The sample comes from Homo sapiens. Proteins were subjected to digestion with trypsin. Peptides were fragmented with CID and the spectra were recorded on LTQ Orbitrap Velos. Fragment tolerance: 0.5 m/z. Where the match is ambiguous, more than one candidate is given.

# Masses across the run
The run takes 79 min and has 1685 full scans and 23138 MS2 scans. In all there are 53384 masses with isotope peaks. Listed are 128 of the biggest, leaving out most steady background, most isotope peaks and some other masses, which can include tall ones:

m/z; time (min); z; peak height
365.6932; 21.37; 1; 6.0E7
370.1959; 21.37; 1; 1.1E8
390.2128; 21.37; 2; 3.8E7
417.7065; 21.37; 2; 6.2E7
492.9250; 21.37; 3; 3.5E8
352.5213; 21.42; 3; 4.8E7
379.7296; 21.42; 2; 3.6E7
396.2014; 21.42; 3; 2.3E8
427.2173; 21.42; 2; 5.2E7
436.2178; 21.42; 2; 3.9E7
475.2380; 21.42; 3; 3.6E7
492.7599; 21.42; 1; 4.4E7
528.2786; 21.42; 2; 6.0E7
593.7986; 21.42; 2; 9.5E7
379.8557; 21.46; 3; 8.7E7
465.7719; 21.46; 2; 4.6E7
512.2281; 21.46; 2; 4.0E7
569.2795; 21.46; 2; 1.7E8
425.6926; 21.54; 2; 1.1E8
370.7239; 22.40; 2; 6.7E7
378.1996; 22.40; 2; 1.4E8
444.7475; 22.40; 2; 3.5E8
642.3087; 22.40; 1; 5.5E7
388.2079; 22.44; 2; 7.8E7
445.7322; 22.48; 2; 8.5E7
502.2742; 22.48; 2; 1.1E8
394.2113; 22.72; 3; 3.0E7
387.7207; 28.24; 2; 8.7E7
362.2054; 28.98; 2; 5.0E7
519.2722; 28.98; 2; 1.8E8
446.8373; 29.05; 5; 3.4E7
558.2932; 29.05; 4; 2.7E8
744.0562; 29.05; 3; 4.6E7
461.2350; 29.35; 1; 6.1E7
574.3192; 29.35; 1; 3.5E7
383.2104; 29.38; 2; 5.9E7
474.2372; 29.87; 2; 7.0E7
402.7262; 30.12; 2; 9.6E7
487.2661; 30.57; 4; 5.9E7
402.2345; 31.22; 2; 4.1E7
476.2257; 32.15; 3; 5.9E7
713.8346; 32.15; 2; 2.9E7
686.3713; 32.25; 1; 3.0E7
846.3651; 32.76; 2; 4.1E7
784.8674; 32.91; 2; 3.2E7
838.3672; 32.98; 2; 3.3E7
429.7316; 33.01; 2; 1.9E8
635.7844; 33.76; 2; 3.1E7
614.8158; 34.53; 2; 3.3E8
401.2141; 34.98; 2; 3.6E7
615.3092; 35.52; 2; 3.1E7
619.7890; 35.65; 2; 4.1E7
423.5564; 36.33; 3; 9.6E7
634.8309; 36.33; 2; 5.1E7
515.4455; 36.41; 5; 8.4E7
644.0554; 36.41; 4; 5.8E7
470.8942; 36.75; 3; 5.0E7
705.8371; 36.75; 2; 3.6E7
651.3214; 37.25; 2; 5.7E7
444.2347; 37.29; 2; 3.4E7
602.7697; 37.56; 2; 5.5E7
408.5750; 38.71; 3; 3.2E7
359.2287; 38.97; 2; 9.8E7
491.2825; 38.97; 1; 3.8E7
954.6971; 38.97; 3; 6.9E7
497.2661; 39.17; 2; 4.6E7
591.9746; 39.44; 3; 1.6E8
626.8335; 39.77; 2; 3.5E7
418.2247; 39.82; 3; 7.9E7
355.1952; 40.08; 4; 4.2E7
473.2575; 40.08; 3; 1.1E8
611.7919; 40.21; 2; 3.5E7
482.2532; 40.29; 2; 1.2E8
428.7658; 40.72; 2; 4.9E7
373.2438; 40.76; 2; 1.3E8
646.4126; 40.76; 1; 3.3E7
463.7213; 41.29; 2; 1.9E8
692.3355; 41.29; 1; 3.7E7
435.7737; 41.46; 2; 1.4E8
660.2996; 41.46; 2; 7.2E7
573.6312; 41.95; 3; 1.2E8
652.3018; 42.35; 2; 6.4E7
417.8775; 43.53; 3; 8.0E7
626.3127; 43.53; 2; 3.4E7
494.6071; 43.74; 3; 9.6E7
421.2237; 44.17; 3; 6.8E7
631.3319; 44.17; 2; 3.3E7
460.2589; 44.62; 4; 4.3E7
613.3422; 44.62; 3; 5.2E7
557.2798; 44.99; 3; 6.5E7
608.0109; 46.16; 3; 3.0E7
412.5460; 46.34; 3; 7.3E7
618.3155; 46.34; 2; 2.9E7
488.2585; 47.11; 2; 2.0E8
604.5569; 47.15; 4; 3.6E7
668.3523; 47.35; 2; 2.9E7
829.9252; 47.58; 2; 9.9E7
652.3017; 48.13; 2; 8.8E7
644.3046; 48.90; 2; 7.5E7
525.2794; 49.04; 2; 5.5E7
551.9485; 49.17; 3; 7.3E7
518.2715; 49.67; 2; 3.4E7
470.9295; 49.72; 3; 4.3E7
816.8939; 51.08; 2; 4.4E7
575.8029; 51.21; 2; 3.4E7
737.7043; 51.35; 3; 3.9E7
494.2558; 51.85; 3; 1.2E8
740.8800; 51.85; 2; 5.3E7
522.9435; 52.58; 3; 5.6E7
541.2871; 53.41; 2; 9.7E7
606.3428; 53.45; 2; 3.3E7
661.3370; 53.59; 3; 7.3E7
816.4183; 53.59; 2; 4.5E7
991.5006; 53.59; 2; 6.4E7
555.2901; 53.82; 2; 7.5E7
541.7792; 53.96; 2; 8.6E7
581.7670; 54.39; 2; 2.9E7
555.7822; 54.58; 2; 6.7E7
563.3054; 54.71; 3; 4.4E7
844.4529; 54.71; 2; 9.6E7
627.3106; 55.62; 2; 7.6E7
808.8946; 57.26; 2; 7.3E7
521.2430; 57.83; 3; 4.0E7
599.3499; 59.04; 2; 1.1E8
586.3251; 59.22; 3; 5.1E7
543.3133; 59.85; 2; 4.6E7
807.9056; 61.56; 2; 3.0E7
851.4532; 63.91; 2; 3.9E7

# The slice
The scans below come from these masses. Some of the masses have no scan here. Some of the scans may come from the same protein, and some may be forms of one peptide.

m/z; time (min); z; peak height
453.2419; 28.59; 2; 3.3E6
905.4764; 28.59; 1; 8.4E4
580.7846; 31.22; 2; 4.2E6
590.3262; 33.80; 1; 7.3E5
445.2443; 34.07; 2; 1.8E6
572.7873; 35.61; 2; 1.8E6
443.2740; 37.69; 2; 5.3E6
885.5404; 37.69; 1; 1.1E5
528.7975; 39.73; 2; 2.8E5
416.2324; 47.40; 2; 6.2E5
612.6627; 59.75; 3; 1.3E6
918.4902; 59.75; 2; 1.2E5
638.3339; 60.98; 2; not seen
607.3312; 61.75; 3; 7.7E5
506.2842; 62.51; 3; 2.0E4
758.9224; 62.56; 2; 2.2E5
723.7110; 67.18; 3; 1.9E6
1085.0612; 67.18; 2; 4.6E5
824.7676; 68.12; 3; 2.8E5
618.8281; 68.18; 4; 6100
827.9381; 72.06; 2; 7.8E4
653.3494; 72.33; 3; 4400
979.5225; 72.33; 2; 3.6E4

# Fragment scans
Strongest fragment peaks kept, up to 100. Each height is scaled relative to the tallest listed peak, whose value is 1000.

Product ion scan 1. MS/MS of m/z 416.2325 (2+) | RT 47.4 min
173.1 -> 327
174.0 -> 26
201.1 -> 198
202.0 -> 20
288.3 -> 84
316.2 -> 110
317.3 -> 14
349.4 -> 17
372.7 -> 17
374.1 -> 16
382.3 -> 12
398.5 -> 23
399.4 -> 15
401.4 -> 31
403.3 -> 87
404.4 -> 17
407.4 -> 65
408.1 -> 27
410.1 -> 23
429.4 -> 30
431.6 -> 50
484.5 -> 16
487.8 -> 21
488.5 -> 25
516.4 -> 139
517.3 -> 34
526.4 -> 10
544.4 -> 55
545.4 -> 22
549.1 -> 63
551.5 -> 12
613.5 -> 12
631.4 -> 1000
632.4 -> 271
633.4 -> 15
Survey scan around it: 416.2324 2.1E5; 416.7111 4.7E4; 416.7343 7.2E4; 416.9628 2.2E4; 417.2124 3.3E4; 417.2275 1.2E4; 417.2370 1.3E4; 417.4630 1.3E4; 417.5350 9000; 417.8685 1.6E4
Matched peaks: a2 173.1; b2 201.1; y2 288.3; b3 316.2; y3 403.3; y3+i 404.4; parent-18^2 407.4; b4 429.4; y4 516.4; y4+i 517.3; b5 544.4; b5+i 545.4; y5 631.4; y5+i 632.4
Proposed peptide: SLDLDLR, 99%
Protein: RNA exonuclease 5 (REXO5, Q96IC2)

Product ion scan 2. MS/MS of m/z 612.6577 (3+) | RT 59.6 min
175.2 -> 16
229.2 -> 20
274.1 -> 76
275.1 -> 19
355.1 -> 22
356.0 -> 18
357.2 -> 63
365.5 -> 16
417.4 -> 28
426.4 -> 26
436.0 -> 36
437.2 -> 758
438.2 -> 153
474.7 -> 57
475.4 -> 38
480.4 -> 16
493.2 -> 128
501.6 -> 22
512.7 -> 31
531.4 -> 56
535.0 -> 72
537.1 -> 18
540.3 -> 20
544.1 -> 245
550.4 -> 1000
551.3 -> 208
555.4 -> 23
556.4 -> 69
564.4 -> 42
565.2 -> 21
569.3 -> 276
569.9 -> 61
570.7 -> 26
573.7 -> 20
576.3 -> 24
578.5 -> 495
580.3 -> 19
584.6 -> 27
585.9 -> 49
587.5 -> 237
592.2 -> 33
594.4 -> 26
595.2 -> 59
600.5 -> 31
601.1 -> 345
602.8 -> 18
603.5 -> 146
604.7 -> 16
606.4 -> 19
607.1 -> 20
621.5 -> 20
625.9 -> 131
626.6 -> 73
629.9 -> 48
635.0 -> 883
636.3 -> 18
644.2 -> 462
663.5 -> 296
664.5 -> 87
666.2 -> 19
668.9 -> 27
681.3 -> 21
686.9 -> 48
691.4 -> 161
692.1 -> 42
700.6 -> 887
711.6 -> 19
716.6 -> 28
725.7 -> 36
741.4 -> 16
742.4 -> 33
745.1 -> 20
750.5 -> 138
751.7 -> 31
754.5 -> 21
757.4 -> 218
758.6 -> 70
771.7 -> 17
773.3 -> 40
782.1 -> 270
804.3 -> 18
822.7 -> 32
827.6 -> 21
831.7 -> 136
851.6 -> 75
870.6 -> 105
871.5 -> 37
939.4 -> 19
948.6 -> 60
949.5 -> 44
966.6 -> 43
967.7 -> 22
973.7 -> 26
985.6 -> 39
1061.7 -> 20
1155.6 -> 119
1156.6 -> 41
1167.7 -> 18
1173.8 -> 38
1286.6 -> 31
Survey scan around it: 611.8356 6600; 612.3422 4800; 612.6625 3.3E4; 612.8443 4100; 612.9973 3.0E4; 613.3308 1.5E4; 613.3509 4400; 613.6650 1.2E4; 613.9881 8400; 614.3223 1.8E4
Matched peaks: y1 175.2; y2 274.1; y7^2 426.4; y3 437.2; y3+i 438.2; b8^2 493.2; y9^2 540.3; b9^2 544.1; y4 550.4; y4+i 551.3; b10-18^2 578.5; b10^2 587.5; b11-18^2 635.0; b11^2 644.2; y5 663.5; y5+i 664.5; b12-18^2 691.4; b12^2 700.6; y6 750.5; y6+i 751.7; b6 757.4; b6+i 758.6; b13^2 782.1; b14^2 831.7; y7 851.6; b7 870.6; b7+i 871.5; y8-18 948.6; y8 966.6; y8+i 967.7; b8 985.6; b10-18 1155.6; b10-18+i 1156.6; b11 1286.6
Proposed peptide: M(ox)IHPYVIDTSLLYVR, 98%
Protein: RNA exonuclease 5 (REXO5, Q96IC2)

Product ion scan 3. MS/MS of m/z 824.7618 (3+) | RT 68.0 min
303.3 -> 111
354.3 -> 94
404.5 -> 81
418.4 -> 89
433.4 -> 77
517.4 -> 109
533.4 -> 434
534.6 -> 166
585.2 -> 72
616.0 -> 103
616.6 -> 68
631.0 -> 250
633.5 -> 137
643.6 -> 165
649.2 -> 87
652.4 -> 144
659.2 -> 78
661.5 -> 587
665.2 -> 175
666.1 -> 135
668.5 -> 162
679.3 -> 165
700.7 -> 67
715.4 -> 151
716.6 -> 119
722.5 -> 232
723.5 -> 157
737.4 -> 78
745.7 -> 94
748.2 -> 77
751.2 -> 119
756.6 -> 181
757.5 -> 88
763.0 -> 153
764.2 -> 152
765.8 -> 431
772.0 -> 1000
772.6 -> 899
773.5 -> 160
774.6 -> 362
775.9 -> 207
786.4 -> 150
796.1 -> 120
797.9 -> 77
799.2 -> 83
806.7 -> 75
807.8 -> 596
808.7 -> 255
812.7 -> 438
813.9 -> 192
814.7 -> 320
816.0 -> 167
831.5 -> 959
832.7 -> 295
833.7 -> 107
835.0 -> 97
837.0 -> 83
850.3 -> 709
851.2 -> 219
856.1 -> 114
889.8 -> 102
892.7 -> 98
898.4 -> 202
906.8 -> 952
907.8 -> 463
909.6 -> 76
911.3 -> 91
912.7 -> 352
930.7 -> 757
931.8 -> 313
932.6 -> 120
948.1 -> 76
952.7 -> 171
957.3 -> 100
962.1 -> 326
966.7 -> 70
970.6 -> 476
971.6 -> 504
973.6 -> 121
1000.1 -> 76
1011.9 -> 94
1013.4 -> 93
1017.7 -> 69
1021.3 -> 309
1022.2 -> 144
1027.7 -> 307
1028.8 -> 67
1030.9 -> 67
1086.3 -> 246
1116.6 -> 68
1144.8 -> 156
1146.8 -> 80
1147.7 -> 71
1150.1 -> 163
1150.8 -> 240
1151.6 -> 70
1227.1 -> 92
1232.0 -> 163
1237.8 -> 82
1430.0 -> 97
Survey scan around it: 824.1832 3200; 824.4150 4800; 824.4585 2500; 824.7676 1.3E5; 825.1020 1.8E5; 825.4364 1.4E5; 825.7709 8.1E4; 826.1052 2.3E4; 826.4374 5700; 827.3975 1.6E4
Matched peaks: y2 303.3; y4 533.4; y4+i 534.6; y5 661.5; y12^2 or b12^2 665.2; b13^2 722.5; b14-18^2 763.0; b14^2 772.0; y6 774.6; y14^2 796.1; b15-18^2 812.7; y7 831.5; y7+i 832.7; b16^2 850.3; b17^2 906.8; y8 930.7; b18^2 970.6; b19^2 1021.3; y10 or b10 1144.8
Proposed peptide: FRLPPPSSDFLADVVGLQTEQR, 99%
Protein: RNA exonuclease 5 (REXO5, Q96IC2)

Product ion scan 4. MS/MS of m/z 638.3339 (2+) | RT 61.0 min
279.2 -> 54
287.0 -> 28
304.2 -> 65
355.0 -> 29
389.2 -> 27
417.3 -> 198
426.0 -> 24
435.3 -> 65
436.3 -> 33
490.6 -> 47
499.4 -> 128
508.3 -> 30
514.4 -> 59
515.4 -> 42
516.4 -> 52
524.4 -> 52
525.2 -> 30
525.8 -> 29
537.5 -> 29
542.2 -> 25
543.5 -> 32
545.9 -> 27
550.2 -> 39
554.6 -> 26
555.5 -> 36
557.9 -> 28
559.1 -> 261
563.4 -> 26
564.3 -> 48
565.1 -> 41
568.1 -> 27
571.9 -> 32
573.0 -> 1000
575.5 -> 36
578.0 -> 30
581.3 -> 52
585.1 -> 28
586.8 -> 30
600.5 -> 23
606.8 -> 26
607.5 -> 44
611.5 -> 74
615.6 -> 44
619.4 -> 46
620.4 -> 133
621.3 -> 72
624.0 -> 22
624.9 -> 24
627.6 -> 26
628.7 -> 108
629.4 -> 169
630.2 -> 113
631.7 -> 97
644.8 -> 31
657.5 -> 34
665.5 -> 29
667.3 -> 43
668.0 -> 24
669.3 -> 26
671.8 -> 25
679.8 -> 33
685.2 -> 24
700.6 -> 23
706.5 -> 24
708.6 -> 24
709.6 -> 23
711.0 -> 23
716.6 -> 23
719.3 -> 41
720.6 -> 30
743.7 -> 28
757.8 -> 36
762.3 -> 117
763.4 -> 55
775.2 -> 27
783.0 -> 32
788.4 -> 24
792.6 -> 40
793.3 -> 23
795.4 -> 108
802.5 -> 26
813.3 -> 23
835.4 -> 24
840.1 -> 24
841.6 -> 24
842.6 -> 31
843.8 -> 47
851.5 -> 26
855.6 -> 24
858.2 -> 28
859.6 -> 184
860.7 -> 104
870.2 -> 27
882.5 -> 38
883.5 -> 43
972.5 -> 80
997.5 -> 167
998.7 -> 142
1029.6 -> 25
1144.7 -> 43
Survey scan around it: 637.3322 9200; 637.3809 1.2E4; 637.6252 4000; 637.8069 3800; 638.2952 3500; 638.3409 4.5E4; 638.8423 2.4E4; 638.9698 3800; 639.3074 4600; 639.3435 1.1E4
Matched peaks: y2 279.2; b2 304.2; b3 417.3; b9^2 499.4; b4 514.4; y5-18 550.2; b10^2 573.0; parent-18^2 629.4; y7 762.3; y7+i 763.4; b7 795.4; y8 859.6; y8+i 860.7; b8 882.5; y9 972.5; b9 997.5; b10 1144.7
Proposed peptide: FRLPPPSSDFL, 99%
Protein: RNA exonuclease 5 (REXO5, Q96IC2)

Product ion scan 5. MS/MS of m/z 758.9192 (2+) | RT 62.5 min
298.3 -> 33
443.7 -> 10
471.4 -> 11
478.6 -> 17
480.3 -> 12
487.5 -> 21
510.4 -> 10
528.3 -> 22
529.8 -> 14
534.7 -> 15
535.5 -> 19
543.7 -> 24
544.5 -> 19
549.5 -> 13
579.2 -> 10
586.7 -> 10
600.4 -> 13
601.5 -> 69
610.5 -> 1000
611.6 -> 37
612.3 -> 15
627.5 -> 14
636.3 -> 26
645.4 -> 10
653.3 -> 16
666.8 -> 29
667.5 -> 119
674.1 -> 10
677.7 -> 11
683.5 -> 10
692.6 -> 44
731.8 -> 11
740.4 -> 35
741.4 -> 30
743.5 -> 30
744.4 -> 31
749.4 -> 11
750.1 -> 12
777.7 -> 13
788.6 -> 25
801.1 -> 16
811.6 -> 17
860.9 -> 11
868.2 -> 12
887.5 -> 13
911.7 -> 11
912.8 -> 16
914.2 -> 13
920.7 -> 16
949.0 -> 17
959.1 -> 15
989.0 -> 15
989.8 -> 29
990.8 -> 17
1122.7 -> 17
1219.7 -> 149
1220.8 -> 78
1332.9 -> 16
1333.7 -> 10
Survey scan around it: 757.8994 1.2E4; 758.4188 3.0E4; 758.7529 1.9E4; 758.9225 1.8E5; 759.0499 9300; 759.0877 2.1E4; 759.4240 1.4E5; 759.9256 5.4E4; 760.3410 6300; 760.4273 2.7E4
Matched peaks: b3 298.3; y5 528.3; y12-18^2 601.5; y12^2 610.5; b14^2 692.6; y7 740.4; b10 989.8; b10+i 990.8; y12 1219.7; y12+i 1220.8
Proposed peptide: ALLPPDAVLVGHSLD, 99%
Protein: RNA exonuclease 5 (REXO5, Q96IC2)

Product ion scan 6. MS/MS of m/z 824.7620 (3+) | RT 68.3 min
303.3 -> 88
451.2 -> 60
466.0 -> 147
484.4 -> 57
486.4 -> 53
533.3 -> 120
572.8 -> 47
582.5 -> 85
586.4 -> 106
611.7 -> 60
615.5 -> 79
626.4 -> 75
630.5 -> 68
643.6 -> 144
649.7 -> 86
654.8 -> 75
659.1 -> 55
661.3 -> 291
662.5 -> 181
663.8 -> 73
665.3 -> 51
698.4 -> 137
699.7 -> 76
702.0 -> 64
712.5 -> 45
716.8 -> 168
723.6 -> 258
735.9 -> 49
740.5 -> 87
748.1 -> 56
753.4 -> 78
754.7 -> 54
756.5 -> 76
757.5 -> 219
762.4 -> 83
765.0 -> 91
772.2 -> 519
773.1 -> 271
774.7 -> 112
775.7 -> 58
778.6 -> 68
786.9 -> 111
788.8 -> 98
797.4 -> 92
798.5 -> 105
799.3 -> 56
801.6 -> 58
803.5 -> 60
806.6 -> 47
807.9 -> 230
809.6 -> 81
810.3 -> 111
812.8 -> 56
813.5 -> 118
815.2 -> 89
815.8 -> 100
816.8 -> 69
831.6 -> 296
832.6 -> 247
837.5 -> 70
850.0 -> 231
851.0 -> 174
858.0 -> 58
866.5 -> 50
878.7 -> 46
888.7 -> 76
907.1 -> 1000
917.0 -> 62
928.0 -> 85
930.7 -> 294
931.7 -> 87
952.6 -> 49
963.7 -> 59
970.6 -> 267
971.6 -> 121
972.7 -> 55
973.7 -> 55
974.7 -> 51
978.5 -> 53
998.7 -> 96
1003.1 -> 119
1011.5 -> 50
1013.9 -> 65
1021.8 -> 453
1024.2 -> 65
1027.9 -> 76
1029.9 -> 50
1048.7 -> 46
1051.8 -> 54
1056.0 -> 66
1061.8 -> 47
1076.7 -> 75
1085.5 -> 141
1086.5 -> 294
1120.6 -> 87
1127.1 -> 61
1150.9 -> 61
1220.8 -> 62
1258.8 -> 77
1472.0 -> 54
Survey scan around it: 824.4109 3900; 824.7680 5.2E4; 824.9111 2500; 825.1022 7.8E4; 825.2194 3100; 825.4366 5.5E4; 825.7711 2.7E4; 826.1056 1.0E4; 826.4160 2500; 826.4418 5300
Same precursor as scan 3 and at about the same time. Recurring here: that scan's b16^2, b18^2, y2, y4, y5, y6, y7 and y8.
Matched peaks: y2 303.3; y8^2 466.0; y4 533.3; y5 661.3; y6-18 756.5; y6-17 757.5; b14^2 772.2; y6 774.7; y6+i 775.7; y7-18 813.5; y7 831.6; b16^2 850.0; y8 930.7; b18^2 970.6; y20^2 or b20^2 1085.5
Proposed peptide: FRLPPPSSDFLADVVGLQTEQR, 90%
Protein: RNA exonuclease 5 (REXO5, Q96IC2)

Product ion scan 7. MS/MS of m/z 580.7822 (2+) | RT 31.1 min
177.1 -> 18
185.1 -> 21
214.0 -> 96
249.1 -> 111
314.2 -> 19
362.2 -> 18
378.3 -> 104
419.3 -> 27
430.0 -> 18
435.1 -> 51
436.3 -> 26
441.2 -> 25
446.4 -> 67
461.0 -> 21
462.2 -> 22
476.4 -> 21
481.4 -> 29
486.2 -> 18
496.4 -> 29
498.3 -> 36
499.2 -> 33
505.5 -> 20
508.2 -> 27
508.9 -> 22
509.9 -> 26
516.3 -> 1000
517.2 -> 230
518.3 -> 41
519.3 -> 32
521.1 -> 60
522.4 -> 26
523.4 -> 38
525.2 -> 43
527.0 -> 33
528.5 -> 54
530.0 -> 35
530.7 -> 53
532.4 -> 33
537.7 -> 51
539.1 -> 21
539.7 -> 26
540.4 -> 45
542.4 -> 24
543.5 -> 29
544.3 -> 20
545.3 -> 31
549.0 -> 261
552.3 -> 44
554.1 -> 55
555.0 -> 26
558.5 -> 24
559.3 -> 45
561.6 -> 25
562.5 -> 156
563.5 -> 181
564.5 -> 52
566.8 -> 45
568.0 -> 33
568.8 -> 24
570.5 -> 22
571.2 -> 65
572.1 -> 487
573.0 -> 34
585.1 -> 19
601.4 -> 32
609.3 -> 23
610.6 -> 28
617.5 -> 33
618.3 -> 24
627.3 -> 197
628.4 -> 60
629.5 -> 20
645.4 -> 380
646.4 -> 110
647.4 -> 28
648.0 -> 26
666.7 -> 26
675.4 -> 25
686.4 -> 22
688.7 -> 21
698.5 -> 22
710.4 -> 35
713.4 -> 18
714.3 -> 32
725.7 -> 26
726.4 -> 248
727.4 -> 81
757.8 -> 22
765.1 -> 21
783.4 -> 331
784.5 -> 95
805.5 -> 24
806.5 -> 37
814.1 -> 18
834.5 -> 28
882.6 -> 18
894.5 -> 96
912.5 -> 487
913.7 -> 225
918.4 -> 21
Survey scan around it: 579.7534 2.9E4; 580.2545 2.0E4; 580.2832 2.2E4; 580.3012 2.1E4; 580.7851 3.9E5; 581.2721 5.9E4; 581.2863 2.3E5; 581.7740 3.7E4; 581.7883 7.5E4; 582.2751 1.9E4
Matched peaks: b2 249.1; y3-18 314.2; b3 378.3; y4 419.3; b4 435.1; y5 516.3; y5+i 517.2; parent-18^2 572.1; b6-18 627.3; b6-18+i 628.4; b6 645.4; b6+i 646.4; y7 726.4; y7+i 727.4; y8 783.4; y8+i 784.5; y9-18 894.5; y9 912.5; y9+i 913.7
Proposed peptide: TM(ox)EGPLPSNAK, 99%
Protein: RNA exonuclease 5 (REXO5, Q96IC2)

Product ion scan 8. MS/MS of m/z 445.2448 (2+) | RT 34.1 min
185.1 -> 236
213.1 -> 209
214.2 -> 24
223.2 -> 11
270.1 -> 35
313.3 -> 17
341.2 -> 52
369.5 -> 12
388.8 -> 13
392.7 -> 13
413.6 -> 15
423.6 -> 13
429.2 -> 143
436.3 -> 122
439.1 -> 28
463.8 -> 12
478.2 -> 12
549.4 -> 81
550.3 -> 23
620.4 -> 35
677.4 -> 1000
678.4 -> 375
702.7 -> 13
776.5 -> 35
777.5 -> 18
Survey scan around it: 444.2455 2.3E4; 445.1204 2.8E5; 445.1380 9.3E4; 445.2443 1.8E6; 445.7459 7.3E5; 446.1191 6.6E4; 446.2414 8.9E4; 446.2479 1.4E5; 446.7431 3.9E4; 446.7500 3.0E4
Matched peaks: a2 185.1; b2 213.1; b3 270.1; b4 341.2; parent-18^2 436.3; y5 549.4; y5+i 550.3; y6 620.4; y7 677.4; y7+i 678.4; y8 776.5; y8+i 777.5
Proposed peptide: LVGAAEAMK, 99%
Protein: RNA exonuclease 5 (REXO5, Q96IC2)

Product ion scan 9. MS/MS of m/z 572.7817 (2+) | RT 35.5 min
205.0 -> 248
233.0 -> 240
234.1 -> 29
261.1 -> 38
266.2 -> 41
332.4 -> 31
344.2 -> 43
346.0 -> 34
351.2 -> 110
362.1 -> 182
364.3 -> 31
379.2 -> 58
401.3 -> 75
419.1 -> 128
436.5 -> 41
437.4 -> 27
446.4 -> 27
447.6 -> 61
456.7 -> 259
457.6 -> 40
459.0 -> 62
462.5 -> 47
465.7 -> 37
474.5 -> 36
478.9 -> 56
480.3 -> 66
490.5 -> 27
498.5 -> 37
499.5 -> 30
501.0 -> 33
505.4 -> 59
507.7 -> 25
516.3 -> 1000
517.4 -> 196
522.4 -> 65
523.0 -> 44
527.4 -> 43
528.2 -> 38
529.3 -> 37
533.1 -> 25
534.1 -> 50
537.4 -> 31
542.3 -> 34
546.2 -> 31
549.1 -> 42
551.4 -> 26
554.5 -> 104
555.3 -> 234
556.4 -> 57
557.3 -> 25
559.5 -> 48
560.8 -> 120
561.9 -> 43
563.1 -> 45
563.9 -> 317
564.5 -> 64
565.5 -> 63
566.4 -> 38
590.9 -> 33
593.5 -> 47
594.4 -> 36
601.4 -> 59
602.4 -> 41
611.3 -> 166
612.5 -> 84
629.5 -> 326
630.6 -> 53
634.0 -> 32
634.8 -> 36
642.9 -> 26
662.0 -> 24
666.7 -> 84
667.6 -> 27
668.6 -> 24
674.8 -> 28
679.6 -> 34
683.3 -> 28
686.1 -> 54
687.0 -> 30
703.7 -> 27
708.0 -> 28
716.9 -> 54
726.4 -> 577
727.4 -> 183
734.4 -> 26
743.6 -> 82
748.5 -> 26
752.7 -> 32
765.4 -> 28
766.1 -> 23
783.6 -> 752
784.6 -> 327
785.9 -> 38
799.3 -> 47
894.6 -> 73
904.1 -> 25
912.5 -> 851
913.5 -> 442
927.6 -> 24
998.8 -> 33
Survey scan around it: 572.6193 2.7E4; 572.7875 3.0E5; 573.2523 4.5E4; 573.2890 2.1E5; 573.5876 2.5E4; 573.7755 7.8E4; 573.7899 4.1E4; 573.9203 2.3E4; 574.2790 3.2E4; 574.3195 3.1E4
Compared with scan 7, the neutral mass is about 16.00 Da lighter. Recurring here: that scan's y5, y7, y8 and y9. Moved by the same mass: scan 7's b2 to 233.0, b3 to 362.1.
Matched peaks: a2 205.0; b2 233.0; y3 332.4; b3-18 344.2; b3 362.1; b4 or y4 419.1; y9^2 456.7; y5 516.3; y5+i 517.4; parent-18^2 563.9; b6-18 or y6-18 611.3; y6 629.5; y6+i 630.6; y7 726.4; y7+i 727.4; y8 783.6; y8+i 784.6; y9 912.5; y9+i 913.5
Proposed peptide: TMEGPLPSNAK, 99%
Protein: RNA exonuclease 5 (REXO5, Q96IC2)

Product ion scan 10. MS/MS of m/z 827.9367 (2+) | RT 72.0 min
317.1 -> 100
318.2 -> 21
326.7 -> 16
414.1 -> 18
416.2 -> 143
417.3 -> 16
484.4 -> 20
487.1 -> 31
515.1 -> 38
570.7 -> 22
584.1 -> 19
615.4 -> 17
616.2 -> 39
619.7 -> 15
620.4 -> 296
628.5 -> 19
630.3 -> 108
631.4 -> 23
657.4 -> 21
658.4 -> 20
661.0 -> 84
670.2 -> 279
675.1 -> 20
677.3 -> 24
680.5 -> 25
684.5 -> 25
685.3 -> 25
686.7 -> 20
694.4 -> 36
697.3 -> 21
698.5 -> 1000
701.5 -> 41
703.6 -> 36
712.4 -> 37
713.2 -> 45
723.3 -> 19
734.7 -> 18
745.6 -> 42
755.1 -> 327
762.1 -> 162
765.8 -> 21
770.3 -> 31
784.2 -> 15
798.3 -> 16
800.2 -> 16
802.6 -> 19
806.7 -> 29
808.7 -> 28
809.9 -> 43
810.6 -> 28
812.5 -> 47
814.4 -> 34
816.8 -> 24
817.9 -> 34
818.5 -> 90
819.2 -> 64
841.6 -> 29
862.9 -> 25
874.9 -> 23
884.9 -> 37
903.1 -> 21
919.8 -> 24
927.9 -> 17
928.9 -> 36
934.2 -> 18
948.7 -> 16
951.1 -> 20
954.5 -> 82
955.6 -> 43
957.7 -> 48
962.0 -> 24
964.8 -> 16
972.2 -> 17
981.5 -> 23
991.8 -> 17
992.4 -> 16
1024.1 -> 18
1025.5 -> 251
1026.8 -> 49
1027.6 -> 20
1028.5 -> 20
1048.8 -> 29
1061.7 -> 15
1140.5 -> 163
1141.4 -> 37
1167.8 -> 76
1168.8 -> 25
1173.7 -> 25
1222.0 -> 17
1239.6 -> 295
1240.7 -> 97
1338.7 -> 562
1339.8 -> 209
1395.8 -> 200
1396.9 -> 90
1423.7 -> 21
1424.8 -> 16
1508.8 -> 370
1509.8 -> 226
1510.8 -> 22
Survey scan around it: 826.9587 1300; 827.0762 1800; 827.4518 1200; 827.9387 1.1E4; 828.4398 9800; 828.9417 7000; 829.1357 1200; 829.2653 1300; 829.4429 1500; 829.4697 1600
Matched peaks: y3 317.1; y4 416.2; y4+i 417.3; y6 630.3; y6+i 631.4; b7-17 677.3; b7 694.4; y7 701.5; y8 814.4; b9 954.5; b9+i 955.6; b10 1025.5; b11 1140.5; b11+i 1141.4; b12 1239.6; b12+i 1240.7; b13 1338.7; b13+i 1339.8; b14 1395.8; b14+i 1396.9; b15 1508.8; b15+i 1509.8
Proposed peptide: LPPPSSDFLADVVGLQ, 99%
Protein: RNA exonuclease 5 (REXO5, Q96IC2)

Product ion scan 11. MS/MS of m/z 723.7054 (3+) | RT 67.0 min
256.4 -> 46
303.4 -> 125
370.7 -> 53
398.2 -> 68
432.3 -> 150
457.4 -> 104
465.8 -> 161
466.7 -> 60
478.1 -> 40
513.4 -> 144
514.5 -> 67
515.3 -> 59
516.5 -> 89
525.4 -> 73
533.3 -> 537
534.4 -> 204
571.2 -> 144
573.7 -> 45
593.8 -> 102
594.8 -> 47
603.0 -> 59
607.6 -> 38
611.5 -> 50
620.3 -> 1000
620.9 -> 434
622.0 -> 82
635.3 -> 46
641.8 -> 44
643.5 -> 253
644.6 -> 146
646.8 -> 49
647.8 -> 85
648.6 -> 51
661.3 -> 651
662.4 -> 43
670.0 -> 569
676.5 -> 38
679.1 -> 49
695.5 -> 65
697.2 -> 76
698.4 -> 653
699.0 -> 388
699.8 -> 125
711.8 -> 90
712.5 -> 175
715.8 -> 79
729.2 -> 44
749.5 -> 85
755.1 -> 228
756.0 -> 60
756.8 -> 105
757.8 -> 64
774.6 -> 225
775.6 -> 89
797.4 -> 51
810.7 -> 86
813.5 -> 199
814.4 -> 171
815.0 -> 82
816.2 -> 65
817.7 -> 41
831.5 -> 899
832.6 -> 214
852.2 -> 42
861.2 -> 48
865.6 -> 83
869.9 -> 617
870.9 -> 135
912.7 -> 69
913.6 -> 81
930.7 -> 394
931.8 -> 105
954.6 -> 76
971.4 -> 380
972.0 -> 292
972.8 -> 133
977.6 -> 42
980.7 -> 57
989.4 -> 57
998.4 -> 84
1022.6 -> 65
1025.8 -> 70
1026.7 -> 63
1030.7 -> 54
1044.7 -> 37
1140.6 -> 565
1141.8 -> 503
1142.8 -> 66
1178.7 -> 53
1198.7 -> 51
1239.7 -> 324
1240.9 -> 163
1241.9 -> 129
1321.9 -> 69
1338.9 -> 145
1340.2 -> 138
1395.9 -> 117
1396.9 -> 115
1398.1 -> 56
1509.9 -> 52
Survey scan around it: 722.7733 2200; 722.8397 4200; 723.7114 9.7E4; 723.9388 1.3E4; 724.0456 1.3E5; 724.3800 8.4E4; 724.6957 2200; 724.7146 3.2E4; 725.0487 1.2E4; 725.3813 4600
Against scan 3, this peptide measures about 303.17 Da lighter. The peaks in common include that scan's y2, y4, y5, y7 and y8. Moved by the same mass, divided by the ion's charge: that scan's b13^2 to 571.2 (b11^2 here), b14^2 to 620.3 (b12^2 here), b16^2 to 698.4 (b14^2 here), b17^2 to 755.1 (b15^2 here), b19^2 to 869.9 (b17^2 here).
Matched peaks: y2 303.4; y3 432.3; y8^2 465.8; b10^2 513.4; y4 533.3; y4+i 534.4; b11^2 571.2; b12^2 620.3; y5 661.3; y5+i 662.4; b13^2 670.0; b14^2 698.4; b15^2 755.1; y7-18 or a8 813.5; y7 831.5; y7+i 832.6; b17^2 869.9; y8-17 913.6; y8 930.7; b9 954.6; b19^2 998.4; b11 1140.6; b11+i 1141.8; b12 1239.7; b13 1338.9
Proposed peptide: LPPPSSDFLADVVGLQTEQR, 99%
Protein: RNA exonuclease 5 (REXO5, Q96IC2)

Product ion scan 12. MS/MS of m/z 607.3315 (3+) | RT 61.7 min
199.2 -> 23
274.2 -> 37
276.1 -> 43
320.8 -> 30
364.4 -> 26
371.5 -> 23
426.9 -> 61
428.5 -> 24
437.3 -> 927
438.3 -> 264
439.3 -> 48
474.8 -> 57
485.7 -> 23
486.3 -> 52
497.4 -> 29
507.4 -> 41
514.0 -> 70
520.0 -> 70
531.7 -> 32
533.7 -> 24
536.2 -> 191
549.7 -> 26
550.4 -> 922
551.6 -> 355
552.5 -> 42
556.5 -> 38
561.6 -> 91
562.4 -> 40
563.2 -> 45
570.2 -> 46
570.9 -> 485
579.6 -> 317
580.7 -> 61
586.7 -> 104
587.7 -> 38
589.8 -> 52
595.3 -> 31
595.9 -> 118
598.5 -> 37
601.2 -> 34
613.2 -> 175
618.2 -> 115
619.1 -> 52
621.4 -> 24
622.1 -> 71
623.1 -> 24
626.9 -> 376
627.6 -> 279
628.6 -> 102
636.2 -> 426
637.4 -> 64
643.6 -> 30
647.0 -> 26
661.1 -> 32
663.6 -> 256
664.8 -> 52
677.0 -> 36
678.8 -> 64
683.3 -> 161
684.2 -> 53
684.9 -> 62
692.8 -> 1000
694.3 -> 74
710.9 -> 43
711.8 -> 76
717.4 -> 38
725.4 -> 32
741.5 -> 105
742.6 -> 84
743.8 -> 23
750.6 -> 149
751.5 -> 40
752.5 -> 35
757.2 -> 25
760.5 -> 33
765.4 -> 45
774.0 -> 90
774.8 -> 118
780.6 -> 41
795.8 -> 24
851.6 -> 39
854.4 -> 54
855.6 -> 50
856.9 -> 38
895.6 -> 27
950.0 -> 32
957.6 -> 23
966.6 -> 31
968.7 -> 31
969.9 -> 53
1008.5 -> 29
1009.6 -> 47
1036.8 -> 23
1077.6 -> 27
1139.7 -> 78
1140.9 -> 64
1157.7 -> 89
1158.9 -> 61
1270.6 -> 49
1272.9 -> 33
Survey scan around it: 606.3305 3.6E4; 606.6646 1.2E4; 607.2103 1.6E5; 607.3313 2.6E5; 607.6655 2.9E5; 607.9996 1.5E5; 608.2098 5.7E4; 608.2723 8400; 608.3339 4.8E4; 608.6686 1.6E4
Relative to scan 2, the neutral mass is about 15.98 Da lighter. Shared peaks include scan 2's y2, y3, y4, y5, y6, y7 and y8. Moved by the same mass, divided by the ion's charge: that scan's b6 to 741.5, b9^2 to 536.2, b10^2 to 579.6, b11^2 to 636.2, b12^2 to 692.8.
Matched peaks: y2 274.2; y3 437.3; y3+i 438.3; b9^2 536.2; y4 550.4; b10^2 579.6; b11-18^2 626.9; b11^2 636.2; y5 663.6; y5+i 664.8; b12^2 692.8; b6 741.5; y6 750.6; y6+i 751.5; b13^2 774.0; y7 851.6; y8 966.6; b10 1157.7; b10+i 1158.9
Proposed peptide: MIHPYVIDTSLLYVR, 99%
Protein: RNA exonuclease 5 (REXO5, Q96IC2)

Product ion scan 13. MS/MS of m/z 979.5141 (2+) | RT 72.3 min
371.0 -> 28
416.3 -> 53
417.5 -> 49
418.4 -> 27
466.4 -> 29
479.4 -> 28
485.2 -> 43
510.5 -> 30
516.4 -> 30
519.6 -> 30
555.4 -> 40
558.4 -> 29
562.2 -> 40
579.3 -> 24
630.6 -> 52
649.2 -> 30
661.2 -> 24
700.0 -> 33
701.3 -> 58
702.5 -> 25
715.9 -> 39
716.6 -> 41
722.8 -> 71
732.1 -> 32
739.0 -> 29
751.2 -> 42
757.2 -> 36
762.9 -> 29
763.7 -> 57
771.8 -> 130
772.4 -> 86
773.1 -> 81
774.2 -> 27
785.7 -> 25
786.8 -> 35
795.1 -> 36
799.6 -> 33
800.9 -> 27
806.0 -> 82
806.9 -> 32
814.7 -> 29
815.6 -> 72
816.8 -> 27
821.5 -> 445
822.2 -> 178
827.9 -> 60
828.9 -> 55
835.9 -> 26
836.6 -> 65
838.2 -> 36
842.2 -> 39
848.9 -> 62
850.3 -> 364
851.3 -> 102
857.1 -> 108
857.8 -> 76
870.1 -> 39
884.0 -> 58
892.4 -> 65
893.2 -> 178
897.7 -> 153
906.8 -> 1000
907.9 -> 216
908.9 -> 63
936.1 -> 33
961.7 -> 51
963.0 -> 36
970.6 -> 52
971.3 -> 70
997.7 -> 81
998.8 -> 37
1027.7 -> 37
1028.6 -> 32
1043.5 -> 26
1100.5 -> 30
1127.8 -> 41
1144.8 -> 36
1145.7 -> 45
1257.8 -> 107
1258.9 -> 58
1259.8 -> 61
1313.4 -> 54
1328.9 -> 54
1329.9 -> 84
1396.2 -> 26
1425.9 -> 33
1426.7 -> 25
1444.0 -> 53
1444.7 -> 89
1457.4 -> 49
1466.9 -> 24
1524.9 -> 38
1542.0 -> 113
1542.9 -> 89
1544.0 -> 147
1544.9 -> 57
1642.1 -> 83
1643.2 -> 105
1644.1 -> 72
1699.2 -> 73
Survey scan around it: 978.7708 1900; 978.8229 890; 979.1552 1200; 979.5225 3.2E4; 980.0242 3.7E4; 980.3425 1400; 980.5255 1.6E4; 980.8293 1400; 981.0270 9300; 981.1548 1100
Relative to scan 10, this peptide measures about 303.15 Da heavier. Shared peaks include scan 10's y4, y6 and y8. Moved by the same mass: that scan's b7 to 997.7 (b9 here), b9 to 1257.8 (b11 here), b10 to 1328.9 (b12 here), b11 to 1444.0 (b13 here), b13 to 1642.1 (b15 here).
Matched peaks: y4 416.3; y6 630.6; y8 814.7; b15^2 821.5; b16^2 850.3; y9 961.7; b9 997.7; b9+i 998.8; b10-17 1127.8; b10 1144.8; y11-18 1145.7; b11 1257.8; b11+i 1258.9; b12 1328.9; y13-18 1329.9; b13-18 1425.9; b13-18+i 1426.7; b13 1444.0; y14 1444.7; y15 1542.0; b15 1642.1; b15+i 1643.2; b16 1699.2
Proposed peptide: FRLPPPSSDFLADVVGLQ, 99%
Protein: RNA exonuclease 5 (REXO5, Q96IC2)

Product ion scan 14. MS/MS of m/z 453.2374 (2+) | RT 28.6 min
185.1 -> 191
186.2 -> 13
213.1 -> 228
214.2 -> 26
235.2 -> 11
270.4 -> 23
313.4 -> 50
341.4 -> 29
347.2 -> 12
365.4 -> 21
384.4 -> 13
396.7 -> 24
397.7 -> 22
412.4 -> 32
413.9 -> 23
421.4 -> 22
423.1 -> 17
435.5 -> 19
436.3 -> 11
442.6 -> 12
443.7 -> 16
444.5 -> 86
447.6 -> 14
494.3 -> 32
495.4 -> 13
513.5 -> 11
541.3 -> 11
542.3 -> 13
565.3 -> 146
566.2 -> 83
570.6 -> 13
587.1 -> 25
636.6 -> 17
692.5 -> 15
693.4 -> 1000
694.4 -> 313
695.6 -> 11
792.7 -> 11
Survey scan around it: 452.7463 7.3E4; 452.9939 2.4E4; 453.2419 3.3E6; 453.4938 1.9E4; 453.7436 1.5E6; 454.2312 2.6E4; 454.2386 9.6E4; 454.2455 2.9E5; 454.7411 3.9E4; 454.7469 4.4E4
Relative to scan 8, this peptide measures about 15.99 Da heavier. Shared peaks include that scan's b2, b3 and b4. Shifted by that mass: scan 8's y5 to 565.3, y7 to 693.4.
Matched peaks: a2 185.1; b2 213.1; b3 270.4; a4 313.4; b4 341.4; y3 365.4; y8^2 396.7; b5 412.4; parent-18^2 444.5; y4 494.3; y4+i 495.4; y5 565.3; y7 693.4; y7+i 694.4
Proposed peptide: LVGAAEAM(ox)K, 99%
Protein: RNA exonuclease 5 (REXO5, Q96IC2)

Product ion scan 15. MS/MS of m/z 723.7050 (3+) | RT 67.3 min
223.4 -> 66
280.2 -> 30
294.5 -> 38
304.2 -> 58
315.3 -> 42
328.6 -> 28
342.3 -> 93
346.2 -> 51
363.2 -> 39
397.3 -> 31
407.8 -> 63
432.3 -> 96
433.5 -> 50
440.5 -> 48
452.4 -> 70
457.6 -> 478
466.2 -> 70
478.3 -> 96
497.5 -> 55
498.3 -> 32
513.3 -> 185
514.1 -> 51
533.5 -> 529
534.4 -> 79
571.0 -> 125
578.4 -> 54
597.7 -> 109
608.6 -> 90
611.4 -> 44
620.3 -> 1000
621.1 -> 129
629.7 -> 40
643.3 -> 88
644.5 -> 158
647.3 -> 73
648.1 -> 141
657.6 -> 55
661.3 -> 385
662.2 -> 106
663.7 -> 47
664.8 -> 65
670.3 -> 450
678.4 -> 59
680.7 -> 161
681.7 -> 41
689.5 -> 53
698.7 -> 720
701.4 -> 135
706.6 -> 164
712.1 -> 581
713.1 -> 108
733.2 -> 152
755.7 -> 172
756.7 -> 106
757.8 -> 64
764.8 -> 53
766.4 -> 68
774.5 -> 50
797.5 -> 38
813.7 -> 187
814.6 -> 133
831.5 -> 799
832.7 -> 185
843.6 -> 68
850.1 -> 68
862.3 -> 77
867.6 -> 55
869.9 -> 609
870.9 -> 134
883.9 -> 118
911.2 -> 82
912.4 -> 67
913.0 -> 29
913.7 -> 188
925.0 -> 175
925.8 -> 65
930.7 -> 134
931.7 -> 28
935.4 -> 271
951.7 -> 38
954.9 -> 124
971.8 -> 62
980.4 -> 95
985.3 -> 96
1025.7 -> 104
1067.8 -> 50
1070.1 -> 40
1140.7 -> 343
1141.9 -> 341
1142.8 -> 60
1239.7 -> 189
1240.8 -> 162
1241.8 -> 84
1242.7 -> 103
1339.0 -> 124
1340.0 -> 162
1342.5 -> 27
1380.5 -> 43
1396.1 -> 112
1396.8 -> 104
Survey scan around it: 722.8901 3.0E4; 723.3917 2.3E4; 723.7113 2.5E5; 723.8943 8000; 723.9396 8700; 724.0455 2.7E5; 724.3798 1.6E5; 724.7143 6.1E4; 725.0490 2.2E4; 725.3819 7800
Same precursor as scan 11 and at about the same time. Shared peaks include that scan's b13^2, b14^2, b17^2, y3, y4, y5, y7 and y8.
Matched peaks: y3 432.3; b10^2 513.3; y4 533.5; y4+i 534.4; b11^2 571.0; y11^2 608.6; b12^2 620.3; y5-18 643.3; y5 661.3; y5+i 662.2; b13^2 670.3; b14^2 698.7; y6 774.5; y7 831.5; y7+i 832.7; b17^2 869.9; b18-18^2 925.0; y8 930.7; y18^2 980.4; b10 1025.7; b11 1140.7; b12 1239.7; b12+i 1240.8
Proposed peptide: LPPPSSDFLADVVGLQTEQR, 99%
Protein: RNA exonuclease 5 (REXO5, Q96IC2)

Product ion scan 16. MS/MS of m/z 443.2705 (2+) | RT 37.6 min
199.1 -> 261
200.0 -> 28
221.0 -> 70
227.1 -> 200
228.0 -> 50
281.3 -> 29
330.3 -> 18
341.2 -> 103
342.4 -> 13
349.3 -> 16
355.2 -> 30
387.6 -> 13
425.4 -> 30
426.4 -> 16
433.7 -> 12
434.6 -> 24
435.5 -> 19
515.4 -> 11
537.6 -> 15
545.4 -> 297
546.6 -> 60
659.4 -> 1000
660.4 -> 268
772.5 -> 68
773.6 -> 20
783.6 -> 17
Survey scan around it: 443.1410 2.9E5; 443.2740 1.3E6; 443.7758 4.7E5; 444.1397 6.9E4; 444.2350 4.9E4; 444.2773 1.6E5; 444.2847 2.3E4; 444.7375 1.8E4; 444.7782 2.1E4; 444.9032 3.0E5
Matched peaks: a2 199.1; b2 227.1; b3 341.2; parent-18^2 434.6; y5 545.4; y5+i 546.6; y6 659.4; y6+i 660.4; y7 772.5; y7+i 773.6
Proposed peptide: ILNPVTTK, 98%
Protein: RNA exonuclease 5 (REXO5, Q96IC2)

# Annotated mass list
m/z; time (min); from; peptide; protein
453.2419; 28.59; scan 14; LVGAAEAM(ox)K; REXO5
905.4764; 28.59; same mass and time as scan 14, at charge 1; LVGAAEAM(ox)K; REXO5
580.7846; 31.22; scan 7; TM(ox)EGPLPSNAK; REXO5
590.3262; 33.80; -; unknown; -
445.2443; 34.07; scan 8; LVGAAEAMK; REXO5
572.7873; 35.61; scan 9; TMEGPLPSNAK; REXO5
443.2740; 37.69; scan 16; ILNPVTTK; REXO5
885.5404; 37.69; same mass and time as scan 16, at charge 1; ILNPVTTK; REXO5
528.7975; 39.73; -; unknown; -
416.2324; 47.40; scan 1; SLDLDLR; REXO5
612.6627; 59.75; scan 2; M(ox)IHPYVIDTSLLYVR; REXO5
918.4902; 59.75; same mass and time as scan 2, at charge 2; M(ox)IHPYVIDTSLLYVR; REXO5
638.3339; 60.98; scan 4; FRLPPPSSDFL; REXO5
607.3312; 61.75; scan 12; MIHPYVIDTSLLYVR; REXO5
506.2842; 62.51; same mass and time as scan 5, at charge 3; ALLPPDAVLVGHSLD; REXO5
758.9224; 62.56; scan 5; ALLPPDAVLVGHSLD; REXO5
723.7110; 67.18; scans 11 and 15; LPPPSSDFLADVVGLQTEQR; REXO5
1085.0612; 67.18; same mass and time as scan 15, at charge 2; LPPPSSDFLADVVGLQTEQR; REXO5
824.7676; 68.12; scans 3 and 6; FRLPPPSSDFLADVVGLQTEQR; REXO5
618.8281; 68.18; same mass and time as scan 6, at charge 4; FRLPPPSSDFLADVVGLQTEQR; REXO5
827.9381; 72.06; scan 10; LPPPSSDFLADVVGLQ; REXO5
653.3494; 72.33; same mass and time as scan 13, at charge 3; FRLPPPSSDFLADVVGLQ; REXO5
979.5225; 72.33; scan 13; FRLPPPSSDFLADVVGLQ; REXO5

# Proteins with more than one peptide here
- Scans 1, 2, 3, 4, 5, 6, 7, 8, 9, 10, 11, 12, 13, 14, 15 and 16: 11 peptides of RNA exonuclease 5 (REXO5, Q96IC2). These scans cover residues 25-33, 128-149, 156-166, 282-289, 299-317 and 321-335 of its 774 residues.